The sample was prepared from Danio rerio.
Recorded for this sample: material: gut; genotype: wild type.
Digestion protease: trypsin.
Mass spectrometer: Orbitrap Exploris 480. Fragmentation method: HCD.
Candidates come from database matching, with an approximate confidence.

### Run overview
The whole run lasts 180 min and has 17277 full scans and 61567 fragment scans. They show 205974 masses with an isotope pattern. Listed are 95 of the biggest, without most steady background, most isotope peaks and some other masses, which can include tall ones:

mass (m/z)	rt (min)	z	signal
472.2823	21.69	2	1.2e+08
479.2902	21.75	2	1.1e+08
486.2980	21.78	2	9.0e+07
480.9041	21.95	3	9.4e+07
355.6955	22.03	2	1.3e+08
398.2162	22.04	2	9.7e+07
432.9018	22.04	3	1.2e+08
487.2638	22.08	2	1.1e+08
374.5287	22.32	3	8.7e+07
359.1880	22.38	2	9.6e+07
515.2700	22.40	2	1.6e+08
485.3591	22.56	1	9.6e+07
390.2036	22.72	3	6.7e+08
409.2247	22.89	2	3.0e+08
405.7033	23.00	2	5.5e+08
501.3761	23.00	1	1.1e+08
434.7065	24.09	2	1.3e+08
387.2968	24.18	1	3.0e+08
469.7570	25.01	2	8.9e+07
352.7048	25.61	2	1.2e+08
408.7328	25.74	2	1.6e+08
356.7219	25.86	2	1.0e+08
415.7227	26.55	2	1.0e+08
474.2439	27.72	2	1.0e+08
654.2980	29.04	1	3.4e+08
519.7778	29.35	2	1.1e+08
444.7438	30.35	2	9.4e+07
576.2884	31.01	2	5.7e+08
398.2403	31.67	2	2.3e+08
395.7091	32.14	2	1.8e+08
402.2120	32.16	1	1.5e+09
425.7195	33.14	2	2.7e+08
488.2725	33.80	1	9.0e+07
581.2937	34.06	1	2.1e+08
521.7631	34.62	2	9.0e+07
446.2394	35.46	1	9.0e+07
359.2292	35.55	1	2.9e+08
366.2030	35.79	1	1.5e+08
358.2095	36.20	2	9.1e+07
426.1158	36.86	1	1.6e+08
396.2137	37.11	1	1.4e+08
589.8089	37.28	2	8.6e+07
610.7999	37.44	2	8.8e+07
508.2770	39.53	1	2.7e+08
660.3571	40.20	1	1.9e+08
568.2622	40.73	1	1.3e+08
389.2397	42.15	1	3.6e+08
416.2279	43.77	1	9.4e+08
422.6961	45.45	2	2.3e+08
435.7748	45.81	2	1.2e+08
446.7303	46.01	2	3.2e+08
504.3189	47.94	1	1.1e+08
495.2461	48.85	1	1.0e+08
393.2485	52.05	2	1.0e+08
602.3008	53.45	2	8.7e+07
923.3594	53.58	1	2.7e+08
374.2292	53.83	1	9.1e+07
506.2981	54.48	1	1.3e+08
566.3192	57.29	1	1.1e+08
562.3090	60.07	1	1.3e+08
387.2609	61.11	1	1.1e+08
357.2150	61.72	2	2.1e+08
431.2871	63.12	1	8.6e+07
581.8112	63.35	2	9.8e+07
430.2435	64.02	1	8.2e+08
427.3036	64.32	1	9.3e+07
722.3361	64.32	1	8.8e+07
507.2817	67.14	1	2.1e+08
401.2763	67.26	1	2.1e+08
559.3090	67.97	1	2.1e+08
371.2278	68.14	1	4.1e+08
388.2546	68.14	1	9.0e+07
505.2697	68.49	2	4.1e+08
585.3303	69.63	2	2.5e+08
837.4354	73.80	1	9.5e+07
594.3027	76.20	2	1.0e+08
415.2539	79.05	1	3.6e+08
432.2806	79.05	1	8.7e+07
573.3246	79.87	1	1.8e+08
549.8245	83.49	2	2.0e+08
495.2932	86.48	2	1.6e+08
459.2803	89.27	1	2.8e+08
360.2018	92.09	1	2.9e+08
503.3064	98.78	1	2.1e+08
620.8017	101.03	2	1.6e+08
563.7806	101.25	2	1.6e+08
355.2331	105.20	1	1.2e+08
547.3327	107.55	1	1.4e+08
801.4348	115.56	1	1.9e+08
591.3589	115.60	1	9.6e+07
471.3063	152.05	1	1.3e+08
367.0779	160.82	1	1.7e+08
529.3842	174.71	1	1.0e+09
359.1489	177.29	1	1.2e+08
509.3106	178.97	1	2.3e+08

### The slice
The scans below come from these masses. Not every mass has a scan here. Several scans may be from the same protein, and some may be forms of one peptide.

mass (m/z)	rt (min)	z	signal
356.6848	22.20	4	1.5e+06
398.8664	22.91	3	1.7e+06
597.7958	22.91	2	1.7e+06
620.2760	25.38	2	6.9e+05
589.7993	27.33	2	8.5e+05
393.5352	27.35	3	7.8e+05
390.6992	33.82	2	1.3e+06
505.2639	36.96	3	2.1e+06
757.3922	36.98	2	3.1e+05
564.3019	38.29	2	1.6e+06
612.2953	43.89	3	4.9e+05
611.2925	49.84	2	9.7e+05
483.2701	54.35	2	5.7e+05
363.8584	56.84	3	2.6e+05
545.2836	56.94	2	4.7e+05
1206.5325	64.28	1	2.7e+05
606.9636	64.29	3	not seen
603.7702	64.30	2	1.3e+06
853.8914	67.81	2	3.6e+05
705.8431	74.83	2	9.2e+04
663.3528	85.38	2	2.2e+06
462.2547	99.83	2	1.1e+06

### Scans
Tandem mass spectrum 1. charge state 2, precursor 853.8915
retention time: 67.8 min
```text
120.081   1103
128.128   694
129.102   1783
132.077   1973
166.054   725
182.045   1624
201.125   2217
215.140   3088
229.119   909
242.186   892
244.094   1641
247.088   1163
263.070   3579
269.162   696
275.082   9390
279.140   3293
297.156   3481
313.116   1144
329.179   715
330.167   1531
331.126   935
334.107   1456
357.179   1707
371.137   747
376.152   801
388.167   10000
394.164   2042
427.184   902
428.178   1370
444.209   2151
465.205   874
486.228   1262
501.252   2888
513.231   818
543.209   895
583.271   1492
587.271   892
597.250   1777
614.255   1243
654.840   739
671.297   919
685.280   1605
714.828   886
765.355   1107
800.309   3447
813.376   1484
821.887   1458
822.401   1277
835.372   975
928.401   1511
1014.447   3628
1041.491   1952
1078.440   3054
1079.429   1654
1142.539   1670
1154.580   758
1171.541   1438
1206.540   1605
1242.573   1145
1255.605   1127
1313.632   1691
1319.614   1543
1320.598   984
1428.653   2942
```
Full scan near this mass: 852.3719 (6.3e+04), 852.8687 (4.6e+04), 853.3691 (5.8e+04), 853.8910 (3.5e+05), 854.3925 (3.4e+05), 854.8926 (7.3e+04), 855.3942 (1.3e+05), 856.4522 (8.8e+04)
Peptide matches:
- NC(cam)ILKPGGSEDAADM(ox)L, very high, 99%
From: Thimet oligopeptidase isoform X1 (thop1, A0AC58GQ34)
Fragment annotation:
  215.140 y2-CH4SO
  247.088 a2
  275.082 b2
  279.140 y2
  330.167 y3-CH4SO
  331.126 GGSE internal
  334.107 ADM(ox) internal
  371.137 b3-NH3
  376.152 y3-H2O
  388.167 b3
  394.164 y3
  428.178 PGGSE internal
  465.205 y4
  501.252 b4
  543.209 PGGSED internal
  587.271 y6-CH4SO
  714.828 b14++
  1014.447 y11-CH4SO
  1078.440 y11
  1142.539 y12-CH4SO
  1171.541 b11
  1206.540 y12
  1242.573 b12
  1313.632 b13
  1319.614 y13
  1428.653 b14

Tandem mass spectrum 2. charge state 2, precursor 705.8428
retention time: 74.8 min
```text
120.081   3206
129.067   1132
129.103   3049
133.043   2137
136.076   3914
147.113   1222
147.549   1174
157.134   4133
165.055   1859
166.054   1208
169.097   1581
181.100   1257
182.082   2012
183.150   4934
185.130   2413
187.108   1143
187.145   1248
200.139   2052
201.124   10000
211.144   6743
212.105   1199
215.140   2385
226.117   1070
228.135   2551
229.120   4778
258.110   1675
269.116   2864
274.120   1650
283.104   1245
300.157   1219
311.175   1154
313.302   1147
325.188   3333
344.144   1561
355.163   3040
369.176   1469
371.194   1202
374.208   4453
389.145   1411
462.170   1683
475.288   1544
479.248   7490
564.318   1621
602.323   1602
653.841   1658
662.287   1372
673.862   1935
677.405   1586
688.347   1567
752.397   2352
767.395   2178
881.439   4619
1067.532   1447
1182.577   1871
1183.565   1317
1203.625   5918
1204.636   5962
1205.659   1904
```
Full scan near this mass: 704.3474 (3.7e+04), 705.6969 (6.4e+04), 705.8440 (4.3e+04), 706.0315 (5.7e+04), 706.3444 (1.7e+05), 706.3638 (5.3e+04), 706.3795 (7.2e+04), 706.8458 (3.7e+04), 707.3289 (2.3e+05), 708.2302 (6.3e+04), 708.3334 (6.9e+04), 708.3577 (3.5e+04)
Peptide matches:
- DLDSVNYENTLK, very high, 99%
From: Thimet oligopeptidase isoform X1 (thop1, A0AC58GQ34)
Fragment annotation:
  129.103 y1-H2O
  136.076 imm Y
  147.113 y1
  201.124 a2
  229.120 b2
  344.144 b3
  475.288 y4
  767.395 y6
  881.439 y7
  1067.532 y9
  1182.577 y10

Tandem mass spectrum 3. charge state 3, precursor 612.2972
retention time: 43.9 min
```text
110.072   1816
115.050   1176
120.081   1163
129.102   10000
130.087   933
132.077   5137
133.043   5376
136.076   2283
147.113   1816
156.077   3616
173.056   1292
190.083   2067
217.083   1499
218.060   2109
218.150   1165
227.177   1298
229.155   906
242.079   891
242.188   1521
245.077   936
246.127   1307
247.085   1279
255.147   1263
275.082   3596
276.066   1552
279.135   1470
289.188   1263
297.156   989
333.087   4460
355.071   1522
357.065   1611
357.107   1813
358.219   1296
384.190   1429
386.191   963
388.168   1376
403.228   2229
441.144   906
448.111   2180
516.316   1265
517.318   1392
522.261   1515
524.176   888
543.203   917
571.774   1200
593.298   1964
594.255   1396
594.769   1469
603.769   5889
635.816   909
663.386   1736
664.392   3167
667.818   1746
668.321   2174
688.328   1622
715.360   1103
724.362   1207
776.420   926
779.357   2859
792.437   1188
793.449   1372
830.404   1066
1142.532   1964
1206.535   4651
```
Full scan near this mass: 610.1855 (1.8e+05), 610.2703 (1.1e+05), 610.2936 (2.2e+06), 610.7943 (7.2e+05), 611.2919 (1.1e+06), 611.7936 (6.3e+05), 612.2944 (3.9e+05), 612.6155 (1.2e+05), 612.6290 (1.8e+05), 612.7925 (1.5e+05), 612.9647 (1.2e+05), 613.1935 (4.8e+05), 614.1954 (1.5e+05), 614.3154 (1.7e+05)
Against scan 1, this peptide measures about 128.10 Da heavier. Recurring here: that scan's b2 and b3. Moved by the same mass: that scan's y3 to 522.261 (y4 here), y4 to 593.298 (y5 here), y11 to 1206.535 (y12 here).
Peptide matches:
- NC(cam)ILKPGGSEDAADM(ox)LK, very high, 99%
From: Thimet oligopeptidase isoform X1 (thop1, A0AC58GQ34)
Fragment annotation:
  129.102 y1-H2O
  130.087 y1-NH3
  133.043 imm C(cam)
  147.113 y1
  242.188 y2-H2O
  247.085 a2
  275.082 b2
  297.156 y5++
  388.168 b3
  522.261 y4
  543.203 PGGSED internal
  571.774 y12-CH4SO++
  593.298 y5
  594.769 y12-H2O++
  603.769 y12++
  635.816 y13-CH4SO++
  667.818 y13++
  668.321 y13++ M+1
  715.360 y14-H2O++
  724.362 y14++
  779.357 y7
  1142.532 y12-CH4SO
  1206.535 y12

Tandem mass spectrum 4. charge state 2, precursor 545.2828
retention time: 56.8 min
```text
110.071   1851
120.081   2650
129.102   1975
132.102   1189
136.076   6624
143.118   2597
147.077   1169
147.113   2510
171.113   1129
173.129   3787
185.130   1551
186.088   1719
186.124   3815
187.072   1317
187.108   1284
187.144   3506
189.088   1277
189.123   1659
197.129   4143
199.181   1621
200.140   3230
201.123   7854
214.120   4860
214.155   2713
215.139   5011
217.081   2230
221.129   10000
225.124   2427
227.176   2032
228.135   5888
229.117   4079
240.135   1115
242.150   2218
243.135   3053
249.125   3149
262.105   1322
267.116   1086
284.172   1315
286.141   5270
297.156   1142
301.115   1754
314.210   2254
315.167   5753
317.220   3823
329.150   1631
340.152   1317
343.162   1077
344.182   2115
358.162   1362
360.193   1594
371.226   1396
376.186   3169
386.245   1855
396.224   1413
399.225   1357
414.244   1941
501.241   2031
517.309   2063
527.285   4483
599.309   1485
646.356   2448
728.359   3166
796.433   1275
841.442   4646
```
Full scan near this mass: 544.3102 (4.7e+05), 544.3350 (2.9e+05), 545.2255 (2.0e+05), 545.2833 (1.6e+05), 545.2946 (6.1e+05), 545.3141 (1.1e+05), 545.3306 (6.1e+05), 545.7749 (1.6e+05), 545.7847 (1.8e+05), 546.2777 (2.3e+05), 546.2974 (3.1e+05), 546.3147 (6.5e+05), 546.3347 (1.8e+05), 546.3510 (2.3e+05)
Peptide matches:
- TFLEDLSHK, moderate, 75%
From: Thimet oligopeptidase isoform X1 (thop1, A0AC58GQ34), if the peptide is right
Fragment annotation:
  110.071 imm H
  120.081 imm F
  129.102 y1-H2O
  147.113 y1
  221.129 a2
  249.125 b2
  284.172 y2
  728.359 y6
  841.442 y7

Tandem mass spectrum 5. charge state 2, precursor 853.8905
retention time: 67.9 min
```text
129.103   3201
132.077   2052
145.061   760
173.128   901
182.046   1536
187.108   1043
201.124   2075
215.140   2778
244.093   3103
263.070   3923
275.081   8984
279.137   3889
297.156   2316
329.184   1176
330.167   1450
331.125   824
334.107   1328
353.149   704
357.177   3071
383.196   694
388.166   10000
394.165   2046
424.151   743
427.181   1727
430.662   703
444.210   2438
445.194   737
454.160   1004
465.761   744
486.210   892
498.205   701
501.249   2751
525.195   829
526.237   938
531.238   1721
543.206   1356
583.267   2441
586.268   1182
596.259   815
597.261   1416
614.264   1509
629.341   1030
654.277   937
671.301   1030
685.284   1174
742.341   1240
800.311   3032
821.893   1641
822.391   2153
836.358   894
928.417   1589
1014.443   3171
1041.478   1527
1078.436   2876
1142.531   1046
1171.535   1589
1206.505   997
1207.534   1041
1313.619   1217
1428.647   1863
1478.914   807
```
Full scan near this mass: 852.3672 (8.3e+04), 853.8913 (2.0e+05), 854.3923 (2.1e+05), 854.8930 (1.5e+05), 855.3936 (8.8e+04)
Same precursor as scan 1 and at about the same time. Shared peaks include scan 1's b3, b4, b11, b13, b14, y2, y3 and y11.
Peptide matches:
- NC(cam)ILKPGGSEDAADM(ox)L, moderate, 80%
From: Thimet oligopeptidase isoform X1 (thop1, A0AC58GQ34), if the peptide is right
Fragment annotation:
  215.140 y2-CH4SO
  275.081 b2
  279.137 y2
  330.167 y3-CH4SO
  331.125 GGSE internal
  334.107 ADM(ox) internal
  388.166 b3
  394.165 y3
  501.249 b4
  543.206 PGGSED internal
  586.268 b11++
  629.341 b5
  821.893 prec-CH4SO++
  822.391 prec-CH4SO++ M+1
  1014.443 y11-CH4SO
  1078.436 y11
  1142.531 y12-CH4SO
  1171.535 b11
  1313.619 b13
  1428.647 b14

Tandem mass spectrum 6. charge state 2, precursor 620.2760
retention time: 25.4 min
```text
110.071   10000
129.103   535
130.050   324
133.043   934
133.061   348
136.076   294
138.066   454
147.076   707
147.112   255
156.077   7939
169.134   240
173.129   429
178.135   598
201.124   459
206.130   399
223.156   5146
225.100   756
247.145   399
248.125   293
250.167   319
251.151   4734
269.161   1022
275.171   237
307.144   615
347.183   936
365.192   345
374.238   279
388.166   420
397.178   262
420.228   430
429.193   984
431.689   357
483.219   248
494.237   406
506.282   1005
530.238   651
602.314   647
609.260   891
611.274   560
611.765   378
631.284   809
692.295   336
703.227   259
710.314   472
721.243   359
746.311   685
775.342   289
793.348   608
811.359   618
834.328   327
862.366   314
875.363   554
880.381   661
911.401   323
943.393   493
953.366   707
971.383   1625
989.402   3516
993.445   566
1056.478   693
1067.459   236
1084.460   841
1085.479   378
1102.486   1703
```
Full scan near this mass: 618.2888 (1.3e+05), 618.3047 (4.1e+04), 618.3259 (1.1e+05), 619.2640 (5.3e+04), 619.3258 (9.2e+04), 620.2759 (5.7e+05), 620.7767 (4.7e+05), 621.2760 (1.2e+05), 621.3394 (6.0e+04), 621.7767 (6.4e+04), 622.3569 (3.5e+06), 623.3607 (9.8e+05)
Peptide matches:
- HLNEDTTC(cam)LH, very high, 99%
From: Thimet oligopeptidase isoform X1 (thop1, A0AC58GQ34)
Fragment annotation:
  110.071 imm H
  133.043 imm C(cam)
  138.066 y1-H2O
  156.077 y1
  223.156 a2
  251.151 b2
  269.161 y2
  307.144 y5-H2O++
  347.183 b3-H2O
  365.192 b3
  397.178 b7-H2O++
  429.193 y3
  494.237 b4
  530.238 y4
  609.260 b5
  611.274 prec-H2O++
  611.765 prec-NH3++
  631.284 y5
  692.295 b6-H2O
  710.314 b6
  746.311 y6
  793.348 b7-H2O
  811.359 b7
  875.363 y7
  943.393 a8
  953.366 b8-H2O
  971.383 b8
  989.402 y8
  1056.478 a9
  1067.459 b9-NH3
  1084.460 b9
  1102.486 y9

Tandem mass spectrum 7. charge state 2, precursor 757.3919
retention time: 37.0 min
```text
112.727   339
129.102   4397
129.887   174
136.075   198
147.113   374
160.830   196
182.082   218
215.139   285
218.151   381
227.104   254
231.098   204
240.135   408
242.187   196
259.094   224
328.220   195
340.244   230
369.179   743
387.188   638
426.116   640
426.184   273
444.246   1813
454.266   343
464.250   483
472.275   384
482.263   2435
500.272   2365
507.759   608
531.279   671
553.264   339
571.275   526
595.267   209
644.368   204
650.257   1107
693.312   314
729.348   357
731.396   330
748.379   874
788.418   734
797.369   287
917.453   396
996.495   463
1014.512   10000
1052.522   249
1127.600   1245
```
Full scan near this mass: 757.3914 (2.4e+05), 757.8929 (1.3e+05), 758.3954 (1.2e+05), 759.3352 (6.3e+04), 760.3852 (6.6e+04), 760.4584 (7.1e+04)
Peptide matches:
- EEKLPEGSLSPEAK, very high, 99%
From: Thimet oligopeptidase isoform X1 (thop1, A0AC58GQ34)
Fragment annotation:
  129.102 y1-H2O
  147.113 y1
  218.151 y2
  227.104 PE internal
  231.098 a2
  242.187 KL internal
  259.094 b2
  369.179 b3-H2O
  387.188 b3
  444.246 y4
  472.275 a4
  482.263 b4-H2O
  500.272 b4
  507.759 y10++
  531.279 y5
  571.275 PEGSLS internal
  644.368 y6
  731.396 y7
  788.418 y8
  917.453 y9
  996.495 y10-H2O
  1014.512 y10
  1052.522 b10-H2O
  1127.600 y11

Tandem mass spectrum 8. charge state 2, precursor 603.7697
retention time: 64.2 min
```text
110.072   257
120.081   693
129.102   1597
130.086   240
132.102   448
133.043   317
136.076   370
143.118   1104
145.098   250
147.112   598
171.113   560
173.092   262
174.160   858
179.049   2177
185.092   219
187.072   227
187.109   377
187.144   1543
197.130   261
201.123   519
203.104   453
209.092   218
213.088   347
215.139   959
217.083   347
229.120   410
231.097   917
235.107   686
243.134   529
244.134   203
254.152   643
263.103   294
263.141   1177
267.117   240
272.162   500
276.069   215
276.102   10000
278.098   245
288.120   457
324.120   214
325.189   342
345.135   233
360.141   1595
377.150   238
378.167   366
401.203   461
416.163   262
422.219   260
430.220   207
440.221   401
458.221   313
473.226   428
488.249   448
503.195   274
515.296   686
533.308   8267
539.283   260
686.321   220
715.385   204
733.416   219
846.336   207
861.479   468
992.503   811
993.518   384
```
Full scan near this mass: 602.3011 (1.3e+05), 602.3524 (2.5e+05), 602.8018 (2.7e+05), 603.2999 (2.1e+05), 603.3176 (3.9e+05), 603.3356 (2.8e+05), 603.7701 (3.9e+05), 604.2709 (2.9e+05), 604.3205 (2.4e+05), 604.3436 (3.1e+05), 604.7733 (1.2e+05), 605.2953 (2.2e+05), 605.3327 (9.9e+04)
Peptide matches:
- GLTADVESGTPC(cam), very high, 99%
From: Thimet oligopeptidase isoform X1 (thop1, A0AC58GQ34)
Fragment annotation:
  133.043 imm C(cam)
  143.118 a2
  171.113 b2
  179.049 y1
  254.152 b3-H2O
  272.162 b3
  276.102 y2
  288.120 TAD internal
  325.189 b4-H2O
  377.150 y3
  401.203 LTAD internal
  416.163 y4-H2O
  458.221 b5
  503.195 y5-H2O
  539.283 b6-H2O
  846.336 y8-H2O

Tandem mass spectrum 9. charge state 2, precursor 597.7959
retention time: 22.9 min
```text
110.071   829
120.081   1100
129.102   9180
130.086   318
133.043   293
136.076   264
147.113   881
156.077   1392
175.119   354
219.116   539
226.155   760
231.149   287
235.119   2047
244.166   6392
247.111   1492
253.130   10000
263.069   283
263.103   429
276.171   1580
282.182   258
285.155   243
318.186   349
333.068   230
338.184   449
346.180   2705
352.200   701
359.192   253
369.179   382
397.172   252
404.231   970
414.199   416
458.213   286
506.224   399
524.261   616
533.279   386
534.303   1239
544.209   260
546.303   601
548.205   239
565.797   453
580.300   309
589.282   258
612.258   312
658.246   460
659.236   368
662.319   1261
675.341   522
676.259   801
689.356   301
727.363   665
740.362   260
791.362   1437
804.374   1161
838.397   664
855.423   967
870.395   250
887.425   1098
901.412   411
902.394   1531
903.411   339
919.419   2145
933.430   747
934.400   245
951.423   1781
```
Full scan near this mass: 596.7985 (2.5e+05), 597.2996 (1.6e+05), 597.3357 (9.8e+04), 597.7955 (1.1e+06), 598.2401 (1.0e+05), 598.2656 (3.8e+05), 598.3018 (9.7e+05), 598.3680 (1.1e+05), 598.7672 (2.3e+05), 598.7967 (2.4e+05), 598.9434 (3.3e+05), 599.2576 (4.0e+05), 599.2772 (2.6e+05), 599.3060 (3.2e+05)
Peptide matches:
- FKQEGVM(ox)DPK, very high, 99%
From: Thimet oligopeptidase isoform X1 (thop1, A0AC58GQ34)
Fragment annotation:
  120.081 imm F
  129.102 y1-H2O
  130.086 y1-NH3
  147.113 y1
  226.155 y2-H2O
  244.166 y2
  276.171 b2
  359.192 y3
  404.231 b3
  414.199 QEGV internal
  506.224 y4
  524.261 y9++
  533.279 b4
  565.797 prec-CH4SO++
  589.282 prec-NH3++
  662.319 y6
  689.356 b6
  727.363 y7-CH4SO
  791.362 y7
  855.423 y8-CH4SO
  887.425 b8-CH4SO
  901.412 y8-H2O
  902.394 y8-NH3
  919.419 y8
  934.400 b8-NH3
  951.423 b8

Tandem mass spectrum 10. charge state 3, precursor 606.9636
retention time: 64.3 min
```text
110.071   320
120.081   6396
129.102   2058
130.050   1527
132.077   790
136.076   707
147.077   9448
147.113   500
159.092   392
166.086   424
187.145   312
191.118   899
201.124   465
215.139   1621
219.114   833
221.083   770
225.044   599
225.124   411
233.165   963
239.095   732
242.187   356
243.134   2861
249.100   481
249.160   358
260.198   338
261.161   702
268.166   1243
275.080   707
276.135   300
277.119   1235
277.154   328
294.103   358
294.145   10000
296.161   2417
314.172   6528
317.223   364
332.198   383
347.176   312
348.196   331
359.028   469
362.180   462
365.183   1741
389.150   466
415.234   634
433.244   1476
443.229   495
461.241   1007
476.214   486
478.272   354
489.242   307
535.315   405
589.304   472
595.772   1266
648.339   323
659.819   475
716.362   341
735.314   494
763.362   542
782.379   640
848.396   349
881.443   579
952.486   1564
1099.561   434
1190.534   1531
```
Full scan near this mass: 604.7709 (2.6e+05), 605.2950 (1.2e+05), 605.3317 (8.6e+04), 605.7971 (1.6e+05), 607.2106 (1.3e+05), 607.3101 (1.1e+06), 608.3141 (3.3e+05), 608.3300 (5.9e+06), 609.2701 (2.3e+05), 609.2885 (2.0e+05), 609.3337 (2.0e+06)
Compared with scan 3, the neutral mass is about 16.00 Da lighter. Shared peaks include that scan's b2 and y1. Moved by the same mass, divided by the ion's charge: that scan's y7 to 763.362, y12 to 1190.534, y12++ to 595.772, y13++ to 659.819, y14++ to 716.362.
Peptide matches:
- NC(cam)ILKPGGSEDAADMLK, high, 90%
From: Thimet oligopeptidase isoform X1 (thop1, A0AC58GQ34)
Fragment annotation:
  129.102 y1-H2O
  147.113 y1
  242.187 y2-H2O
  260.198 y2
  275.080 b2
  489.242 y4-NH3
  595.772 y12++
  648.339 y6
  659.819 y13++
  716.362 y14++
  763.362 y7
  1190.534 y12

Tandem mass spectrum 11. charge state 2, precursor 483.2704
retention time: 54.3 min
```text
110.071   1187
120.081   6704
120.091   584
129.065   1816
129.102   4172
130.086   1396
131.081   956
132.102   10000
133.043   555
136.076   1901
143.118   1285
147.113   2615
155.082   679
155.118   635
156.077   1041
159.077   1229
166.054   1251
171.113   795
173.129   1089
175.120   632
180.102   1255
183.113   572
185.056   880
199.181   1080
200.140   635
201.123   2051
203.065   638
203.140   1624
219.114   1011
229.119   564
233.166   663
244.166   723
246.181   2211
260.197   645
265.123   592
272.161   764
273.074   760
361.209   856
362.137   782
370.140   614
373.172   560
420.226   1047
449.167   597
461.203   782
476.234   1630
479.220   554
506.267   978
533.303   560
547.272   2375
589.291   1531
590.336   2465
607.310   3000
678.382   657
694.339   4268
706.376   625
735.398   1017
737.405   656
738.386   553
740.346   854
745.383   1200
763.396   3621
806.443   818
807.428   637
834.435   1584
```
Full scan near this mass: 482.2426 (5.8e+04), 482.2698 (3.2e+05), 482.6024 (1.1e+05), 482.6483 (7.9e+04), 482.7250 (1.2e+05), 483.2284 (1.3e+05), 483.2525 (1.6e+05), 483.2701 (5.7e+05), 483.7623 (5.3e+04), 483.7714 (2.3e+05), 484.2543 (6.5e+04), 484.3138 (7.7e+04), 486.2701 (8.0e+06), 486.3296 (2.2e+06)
Peptide matches:
- KVYDTVGAL, very high, 99%
From: Thimet oligopeptidase isoform X1 (thop1, A0AC58GQ34)
Fragment annotation:
  132.102 y1
  136.076 imm Y
  203.140 y2
  373.172 DTVG internal
  506.267 b4
  589.291 b5-H2O
  607.310 b5
  678.382 a6
  706.376 b6
  735.398 a7
  745.383 b7-H2O
  763.396 b7
  806.443 a8
  834.435 b8

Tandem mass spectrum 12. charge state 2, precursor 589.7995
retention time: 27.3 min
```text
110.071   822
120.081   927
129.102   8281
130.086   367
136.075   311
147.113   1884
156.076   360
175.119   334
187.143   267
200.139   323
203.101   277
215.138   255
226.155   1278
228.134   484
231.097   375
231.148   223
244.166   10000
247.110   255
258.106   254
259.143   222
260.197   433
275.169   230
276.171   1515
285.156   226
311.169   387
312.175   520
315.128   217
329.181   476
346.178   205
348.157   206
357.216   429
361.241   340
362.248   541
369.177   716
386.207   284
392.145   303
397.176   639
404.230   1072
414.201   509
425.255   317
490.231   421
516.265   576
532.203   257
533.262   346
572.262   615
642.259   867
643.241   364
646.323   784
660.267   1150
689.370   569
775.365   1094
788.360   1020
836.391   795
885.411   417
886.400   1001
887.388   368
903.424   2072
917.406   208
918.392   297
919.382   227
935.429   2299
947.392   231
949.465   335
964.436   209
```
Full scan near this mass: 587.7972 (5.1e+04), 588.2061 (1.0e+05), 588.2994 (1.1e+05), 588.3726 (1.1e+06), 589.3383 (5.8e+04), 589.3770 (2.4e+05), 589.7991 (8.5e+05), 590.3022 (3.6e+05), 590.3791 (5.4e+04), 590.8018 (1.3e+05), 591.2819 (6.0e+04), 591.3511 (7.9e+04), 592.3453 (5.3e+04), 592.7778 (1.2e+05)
Against scan 9, the neutral mass is about 15.99 Da lighter. The peaks in common include scan 9's b2, b3, y1 and y2. Moved by the same mass: scan 9's b8 to 935.429, y4 to 490.231, y6 to 646.323, y7 to 775.365, y8 to 903.424.
Peptide matches:
- FKQEGVMDPK, very high, 99%
From: Thimet oligopeptidase isoform X1 (thop1, A0AC58GQ34)
Fragment annotation:
  120.081 imm F
  129.102 y1-H2O
  130.086 y1-NH3
  147.113 y1
  226.155 y2-H2O
  244.166 y2
  258.106 QE internal
  259.143 b2-NH3
  276.171 b2
  315.128 QEG internal
  404.230 b3
  414.201 QEGV internal
  490.231 y4
  516.265 y9++
  646.323 y6
  775.365 y7
  885.411 y8-H2O
  886.400 y8-NH3
  903.424 y8
  935.429 b8

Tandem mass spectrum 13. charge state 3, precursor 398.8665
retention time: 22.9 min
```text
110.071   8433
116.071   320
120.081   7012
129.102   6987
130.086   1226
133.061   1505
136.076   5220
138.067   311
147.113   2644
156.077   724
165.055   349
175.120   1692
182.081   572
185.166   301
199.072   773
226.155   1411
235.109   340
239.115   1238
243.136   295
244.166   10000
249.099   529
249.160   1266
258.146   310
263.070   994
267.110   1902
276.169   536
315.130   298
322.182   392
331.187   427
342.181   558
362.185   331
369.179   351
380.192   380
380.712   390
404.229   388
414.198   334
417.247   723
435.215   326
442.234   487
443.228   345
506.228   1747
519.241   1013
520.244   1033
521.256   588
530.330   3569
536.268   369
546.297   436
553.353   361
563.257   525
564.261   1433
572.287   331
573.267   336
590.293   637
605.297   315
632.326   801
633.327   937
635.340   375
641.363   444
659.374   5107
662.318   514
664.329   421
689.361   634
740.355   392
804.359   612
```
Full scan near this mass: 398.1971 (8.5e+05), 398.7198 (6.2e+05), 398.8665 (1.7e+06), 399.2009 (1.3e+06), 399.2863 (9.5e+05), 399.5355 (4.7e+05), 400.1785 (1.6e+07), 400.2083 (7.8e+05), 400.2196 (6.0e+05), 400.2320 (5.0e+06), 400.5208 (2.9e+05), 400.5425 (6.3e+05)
The same neutral mass as scan 9, in a different charge state and at about the same time. Shared peaks include scan 9's b2, b3, b6, y1, y2, y4 and y6.
Peptide matches:
- FKQEGVM(ox)DPK, very high, 99%
From: Thimet oligopeptidase isoform X1 (thop1, A0AC58GQ34)
Fragment annotation:
  120.081 imm F
  129.102 y1-H2O
  130.086 y1-NH3
  147.113 y1
  226.155 y2-H2O
  244.166 y2
  276.169 b2
  315.130 QEG internal
  404.229 b3
  414.198 QEGV internal
  443.228 KQEG internal
  506.228 y4
  572.287 b5-H2O
  573.267 b5-NH3
  590.293 b5
  605.297 y5
  662.318 y6
  689.361 b6

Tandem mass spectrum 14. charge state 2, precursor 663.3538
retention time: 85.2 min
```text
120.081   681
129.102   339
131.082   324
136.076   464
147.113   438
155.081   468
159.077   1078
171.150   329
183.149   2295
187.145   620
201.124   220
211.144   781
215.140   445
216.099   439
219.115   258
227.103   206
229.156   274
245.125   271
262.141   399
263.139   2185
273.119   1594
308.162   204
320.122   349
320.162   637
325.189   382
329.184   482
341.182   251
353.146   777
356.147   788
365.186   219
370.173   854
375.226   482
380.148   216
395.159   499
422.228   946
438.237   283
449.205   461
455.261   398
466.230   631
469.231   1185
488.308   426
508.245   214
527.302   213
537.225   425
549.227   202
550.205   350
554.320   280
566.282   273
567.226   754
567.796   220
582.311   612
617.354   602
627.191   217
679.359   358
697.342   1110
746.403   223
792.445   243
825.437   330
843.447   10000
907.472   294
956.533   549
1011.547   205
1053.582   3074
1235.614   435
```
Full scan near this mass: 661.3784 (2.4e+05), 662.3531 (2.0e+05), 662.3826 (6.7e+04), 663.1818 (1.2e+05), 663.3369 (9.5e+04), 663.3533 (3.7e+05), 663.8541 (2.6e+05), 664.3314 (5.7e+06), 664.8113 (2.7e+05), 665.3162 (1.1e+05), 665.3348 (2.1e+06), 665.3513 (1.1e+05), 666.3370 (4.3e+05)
Peptide matches:
- TGNPIPEELLDK, very high, 99%
From: Thimet oligopeptidase isoform X1 (thop1, A0AC58GQ34)
Fragment annotation:
  129.102 y1-H2O
  131.082 a2
  147.113 y1
  159.077 b2
  183.149 PI-CO internal
  211.144 PI internal
  227.103 PE internal
  245.125 a3
  262.141 y2
  273.119 b3
  325.189 NPI internal
  353.146 b4-NH3
  356.147 PEE internal
  365.186 y6-NH3++
  370.173 b4
  375.226 y3
  422.228 y7++
  466.230 b5-NH3
  469.231 IPEE internal
  488.308 y4
  527.302 y9++
  566.282 PIPEE internal
  582.311 PEELL internal
  617.354 y5
  697.342 PEELLD internal
  746.403 y6
  825.437 y7-H2O
  843.447 y7
  956.533 y8
  1053.582 y9

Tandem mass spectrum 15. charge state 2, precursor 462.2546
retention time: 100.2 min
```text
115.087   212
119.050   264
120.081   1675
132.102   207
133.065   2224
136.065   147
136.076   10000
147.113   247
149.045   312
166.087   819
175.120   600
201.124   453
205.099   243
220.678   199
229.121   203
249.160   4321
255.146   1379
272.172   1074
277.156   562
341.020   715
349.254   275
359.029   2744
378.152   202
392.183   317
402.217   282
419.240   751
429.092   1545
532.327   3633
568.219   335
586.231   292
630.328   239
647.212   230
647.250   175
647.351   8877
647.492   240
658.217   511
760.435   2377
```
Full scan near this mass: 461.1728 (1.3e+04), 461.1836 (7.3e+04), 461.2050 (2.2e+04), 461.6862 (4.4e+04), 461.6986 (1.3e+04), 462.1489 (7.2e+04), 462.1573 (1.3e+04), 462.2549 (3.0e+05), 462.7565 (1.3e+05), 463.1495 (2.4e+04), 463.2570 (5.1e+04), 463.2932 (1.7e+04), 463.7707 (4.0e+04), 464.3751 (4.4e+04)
Peptide matches:
- YLDLFPR, very high, 99%
From: Thimet oligopeptidase isoform X1 (thop1, A0AC58GQ34)
Fragment annotation:
  120.081 imm F
  136.076 imm Y
  175.120 y1
  201.124 LD-CO internal
  229.121 LD internal
  249.160 a2
  255.146 y2-NH3
  272.172 y2
  277.156 b2
  392.183 b3
  402.217 y3-NH3
  419.240 y3
  532.327 y4
  630.328 y5-NH3
  647.351 y5
  760.435 y6

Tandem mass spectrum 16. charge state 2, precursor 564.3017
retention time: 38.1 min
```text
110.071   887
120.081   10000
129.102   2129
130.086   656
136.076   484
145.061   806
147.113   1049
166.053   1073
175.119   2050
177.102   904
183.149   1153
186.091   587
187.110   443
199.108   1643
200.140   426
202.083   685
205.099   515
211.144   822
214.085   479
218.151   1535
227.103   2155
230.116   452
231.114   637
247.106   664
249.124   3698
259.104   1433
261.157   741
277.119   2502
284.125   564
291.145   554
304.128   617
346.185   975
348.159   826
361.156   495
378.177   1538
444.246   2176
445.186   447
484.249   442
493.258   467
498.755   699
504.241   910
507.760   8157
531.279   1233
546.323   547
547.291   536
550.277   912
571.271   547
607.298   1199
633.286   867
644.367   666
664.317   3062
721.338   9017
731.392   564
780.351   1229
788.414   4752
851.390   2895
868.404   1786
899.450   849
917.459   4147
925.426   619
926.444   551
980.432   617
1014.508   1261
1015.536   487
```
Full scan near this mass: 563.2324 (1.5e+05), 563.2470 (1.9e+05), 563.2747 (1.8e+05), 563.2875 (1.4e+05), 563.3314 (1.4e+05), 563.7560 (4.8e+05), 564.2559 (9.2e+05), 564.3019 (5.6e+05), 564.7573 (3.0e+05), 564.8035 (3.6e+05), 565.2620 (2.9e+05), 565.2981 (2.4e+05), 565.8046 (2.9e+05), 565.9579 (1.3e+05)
Against scan 7, this peptide measures about 386.18 Da lighter. The peaks in common include that scan's y4, y5, y6, y7, y8, y9, y10 and y10++.
Peptide matches:
- LPEGSLSPEAK, very high, 99%
From: Thimet oligopeptidase isoform X1 (thop1, A0AC58GQ34)
Fragment annotation:
  129.102 y1-H2O
  130.086 y1-NH3
  147.113 y1
  183.149 a2
  200.140 y2-H2O
  211.144 b2
  218.151 y2
  284.125 PEG internal
  444.246 y4
  498.755 y10-H2O++
  507.760 y10++
  531.279 y5
  571.271 PEGSLS internal
  644.367 y6
  731.392 y7
  788.414 y8
  899.450 y9-H2O
  917.459 y9
  1014.508 y10

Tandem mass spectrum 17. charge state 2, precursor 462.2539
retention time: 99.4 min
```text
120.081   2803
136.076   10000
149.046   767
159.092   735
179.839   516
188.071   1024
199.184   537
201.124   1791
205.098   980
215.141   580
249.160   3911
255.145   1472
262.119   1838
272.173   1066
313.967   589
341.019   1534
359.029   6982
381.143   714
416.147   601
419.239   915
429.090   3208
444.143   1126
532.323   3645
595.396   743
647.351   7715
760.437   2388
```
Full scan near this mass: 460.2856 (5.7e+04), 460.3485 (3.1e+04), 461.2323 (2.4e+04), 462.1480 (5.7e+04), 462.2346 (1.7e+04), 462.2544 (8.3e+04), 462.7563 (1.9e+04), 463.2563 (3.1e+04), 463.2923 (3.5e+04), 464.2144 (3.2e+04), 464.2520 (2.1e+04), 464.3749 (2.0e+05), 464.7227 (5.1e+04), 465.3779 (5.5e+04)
Same precursor as scan 15. Shared peaks include that scan's y2, y3, y4, y5 and y6.
Peptide matches:
- YLDLFPR, very high, 99%
From: Thimet oligopeptidase isoform X1 (thop1, A0AC58GQ34)
Fragment annotation:
  120.081 imm F
  136.076 imm Y
  249.160 a2
  255.145 y2-NH3
  272.173 y2
  419.239 y3
  532.323 y4
  647.351 y5
  760.437 y6

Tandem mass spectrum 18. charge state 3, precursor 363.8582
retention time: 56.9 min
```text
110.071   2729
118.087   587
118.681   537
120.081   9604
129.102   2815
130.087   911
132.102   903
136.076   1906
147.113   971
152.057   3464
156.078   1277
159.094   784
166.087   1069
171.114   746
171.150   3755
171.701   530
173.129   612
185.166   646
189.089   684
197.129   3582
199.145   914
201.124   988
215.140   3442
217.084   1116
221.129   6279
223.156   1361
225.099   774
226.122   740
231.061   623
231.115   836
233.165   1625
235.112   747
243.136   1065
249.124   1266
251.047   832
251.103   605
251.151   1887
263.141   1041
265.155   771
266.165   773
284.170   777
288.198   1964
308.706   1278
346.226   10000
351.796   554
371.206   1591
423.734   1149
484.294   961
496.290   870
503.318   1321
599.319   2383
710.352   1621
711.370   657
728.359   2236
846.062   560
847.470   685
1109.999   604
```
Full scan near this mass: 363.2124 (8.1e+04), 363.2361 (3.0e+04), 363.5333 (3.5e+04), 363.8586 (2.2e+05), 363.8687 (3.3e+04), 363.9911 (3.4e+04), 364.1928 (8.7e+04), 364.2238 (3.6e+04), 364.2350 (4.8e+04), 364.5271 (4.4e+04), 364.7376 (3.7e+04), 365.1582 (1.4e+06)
Peptide matches:
- TFLEDLSHK, very high, 99%
From: Thimet oligopeptidase isoform X1 (thop1, A0AC58GQ34)
Fragment annotation:
  110.071 imm H
  120.081 imm F
  129.102 y1-H2O
  130.087 y1-NH3
  147.113 y1
  221.129 a2
  231.115 b2-H2O
  249.124 b2
  284.170 y2
  371.206 y3
  484.294 y4
  599.319 y5
  710.352 y6-H2O
  728.359 y6

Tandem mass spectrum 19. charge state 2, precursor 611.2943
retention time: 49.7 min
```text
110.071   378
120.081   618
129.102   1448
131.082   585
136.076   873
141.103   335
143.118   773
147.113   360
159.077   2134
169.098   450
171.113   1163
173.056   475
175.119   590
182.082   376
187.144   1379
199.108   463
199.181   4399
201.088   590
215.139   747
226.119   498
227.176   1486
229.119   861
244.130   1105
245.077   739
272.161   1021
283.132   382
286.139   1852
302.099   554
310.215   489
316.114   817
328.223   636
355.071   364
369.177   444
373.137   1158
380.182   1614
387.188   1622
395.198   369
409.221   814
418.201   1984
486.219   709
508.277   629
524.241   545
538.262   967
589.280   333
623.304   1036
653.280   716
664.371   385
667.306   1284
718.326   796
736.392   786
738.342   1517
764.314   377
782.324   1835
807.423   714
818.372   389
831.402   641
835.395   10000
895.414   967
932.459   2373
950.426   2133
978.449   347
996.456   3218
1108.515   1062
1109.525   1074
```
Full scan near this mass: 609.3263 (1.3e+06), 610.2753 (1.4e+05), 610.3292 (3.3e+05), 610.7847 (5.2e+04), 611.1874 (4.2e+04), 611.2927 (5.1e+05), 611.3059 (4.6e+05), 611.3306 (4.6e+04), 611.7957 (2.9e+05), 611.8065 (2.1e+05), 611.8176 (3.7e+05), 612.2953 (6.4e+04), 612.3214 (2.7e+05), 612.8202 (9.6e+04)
Peptide matches:
- TGLDPAEEYAR, very high, 99%
From: Thimet oligopeptidase isoform X1 (thop1, A0AC58GQ34)
Fragment annotation:
  131.082 a2
  136.076 imm Y
  159.077 b2
  175.119 y1
  272.161 b3
  286.139 GLD internal
  369.177 b4-H2O
  387.188 b4
  409.221 y3
  418.201 y7++
  538.262 y4
  667.306 y5
  738.342 y6
  818.372 y7-NH3
  835.395 y7
  950.426 y8
Probable co-eluting peptide: LITLEEEM(ox)TK (2+, m/z 611.82): y1 147.113, b2 227.176, b3 328.223, y3 395.198, y4 524.241, y5 653.280, y6 782.324, y7 895.414, y8 996.456

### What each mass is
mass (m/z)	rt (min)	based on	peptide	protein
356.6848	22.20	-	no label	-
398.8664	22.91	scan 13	FKQEGVM(ox)DPK	thop1
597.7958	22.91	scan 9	FKQEGVM(ox)DPK	thop1
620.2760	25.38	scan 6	HLNEDTTC(cam)LH	thop1
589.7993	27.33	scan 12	FKQEGVMDPK	thop1
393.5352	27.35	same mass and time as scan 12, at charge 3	FKQEGVMDPK	thop1
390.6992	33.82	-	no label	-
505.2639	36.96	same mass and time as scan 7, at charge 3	EEKLPEGSLSPEAK	thop1
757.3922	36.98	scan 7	EEKLPEGSLSPEAK	thop1
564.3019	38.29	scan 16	LPEGSLSPEAK	thop1
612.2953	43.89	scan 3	NC(cam)ILKPGGSEDAADM(ox)LK	thop1
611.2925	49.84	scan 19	TGLDPAEEYAR	thop1
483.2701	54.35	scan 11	KVYDTVGAL	thop1
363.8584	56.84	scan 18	TFLEDLSHK	thop1
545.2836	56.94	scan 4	TFLEDLSHK (uncertain)	thop1, if the peptide is right
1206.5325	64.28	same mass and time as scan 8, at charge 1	GLTADVESGTPC(cam)	thop1
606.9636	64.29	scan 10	NC(cam)ILKPGGSEDAADMLK	thop1
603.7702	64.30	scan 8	GLTADVESGTPC(cam)	thop1
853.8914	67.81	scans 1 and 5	NC(cam)ILKPGGSEDAADM(ox)L	thop1
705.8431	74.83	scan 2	DLDSVNYENTLK	thop1
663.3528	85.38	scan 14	TGNPIPEELLDK	thop1
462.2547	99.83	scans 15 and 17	YLDLFPR	thop1

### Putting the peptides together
- Scans 1, 2, 3, 6, 7, 8, 9, 10, 11, 12, 13, 14, 15, 16, 17, 18 and 19: 13 peptides of Thimet oligopeptidase isoform X1 (thop1, A0AC58GQ34). These scans cover residues 64-84, 144-157, 199-208, 311-319, 430-436, 545-556, 586-596, 645-654, 661-677 and 694-705 of its 707 residues. Scans 4 and 5 may belong here too.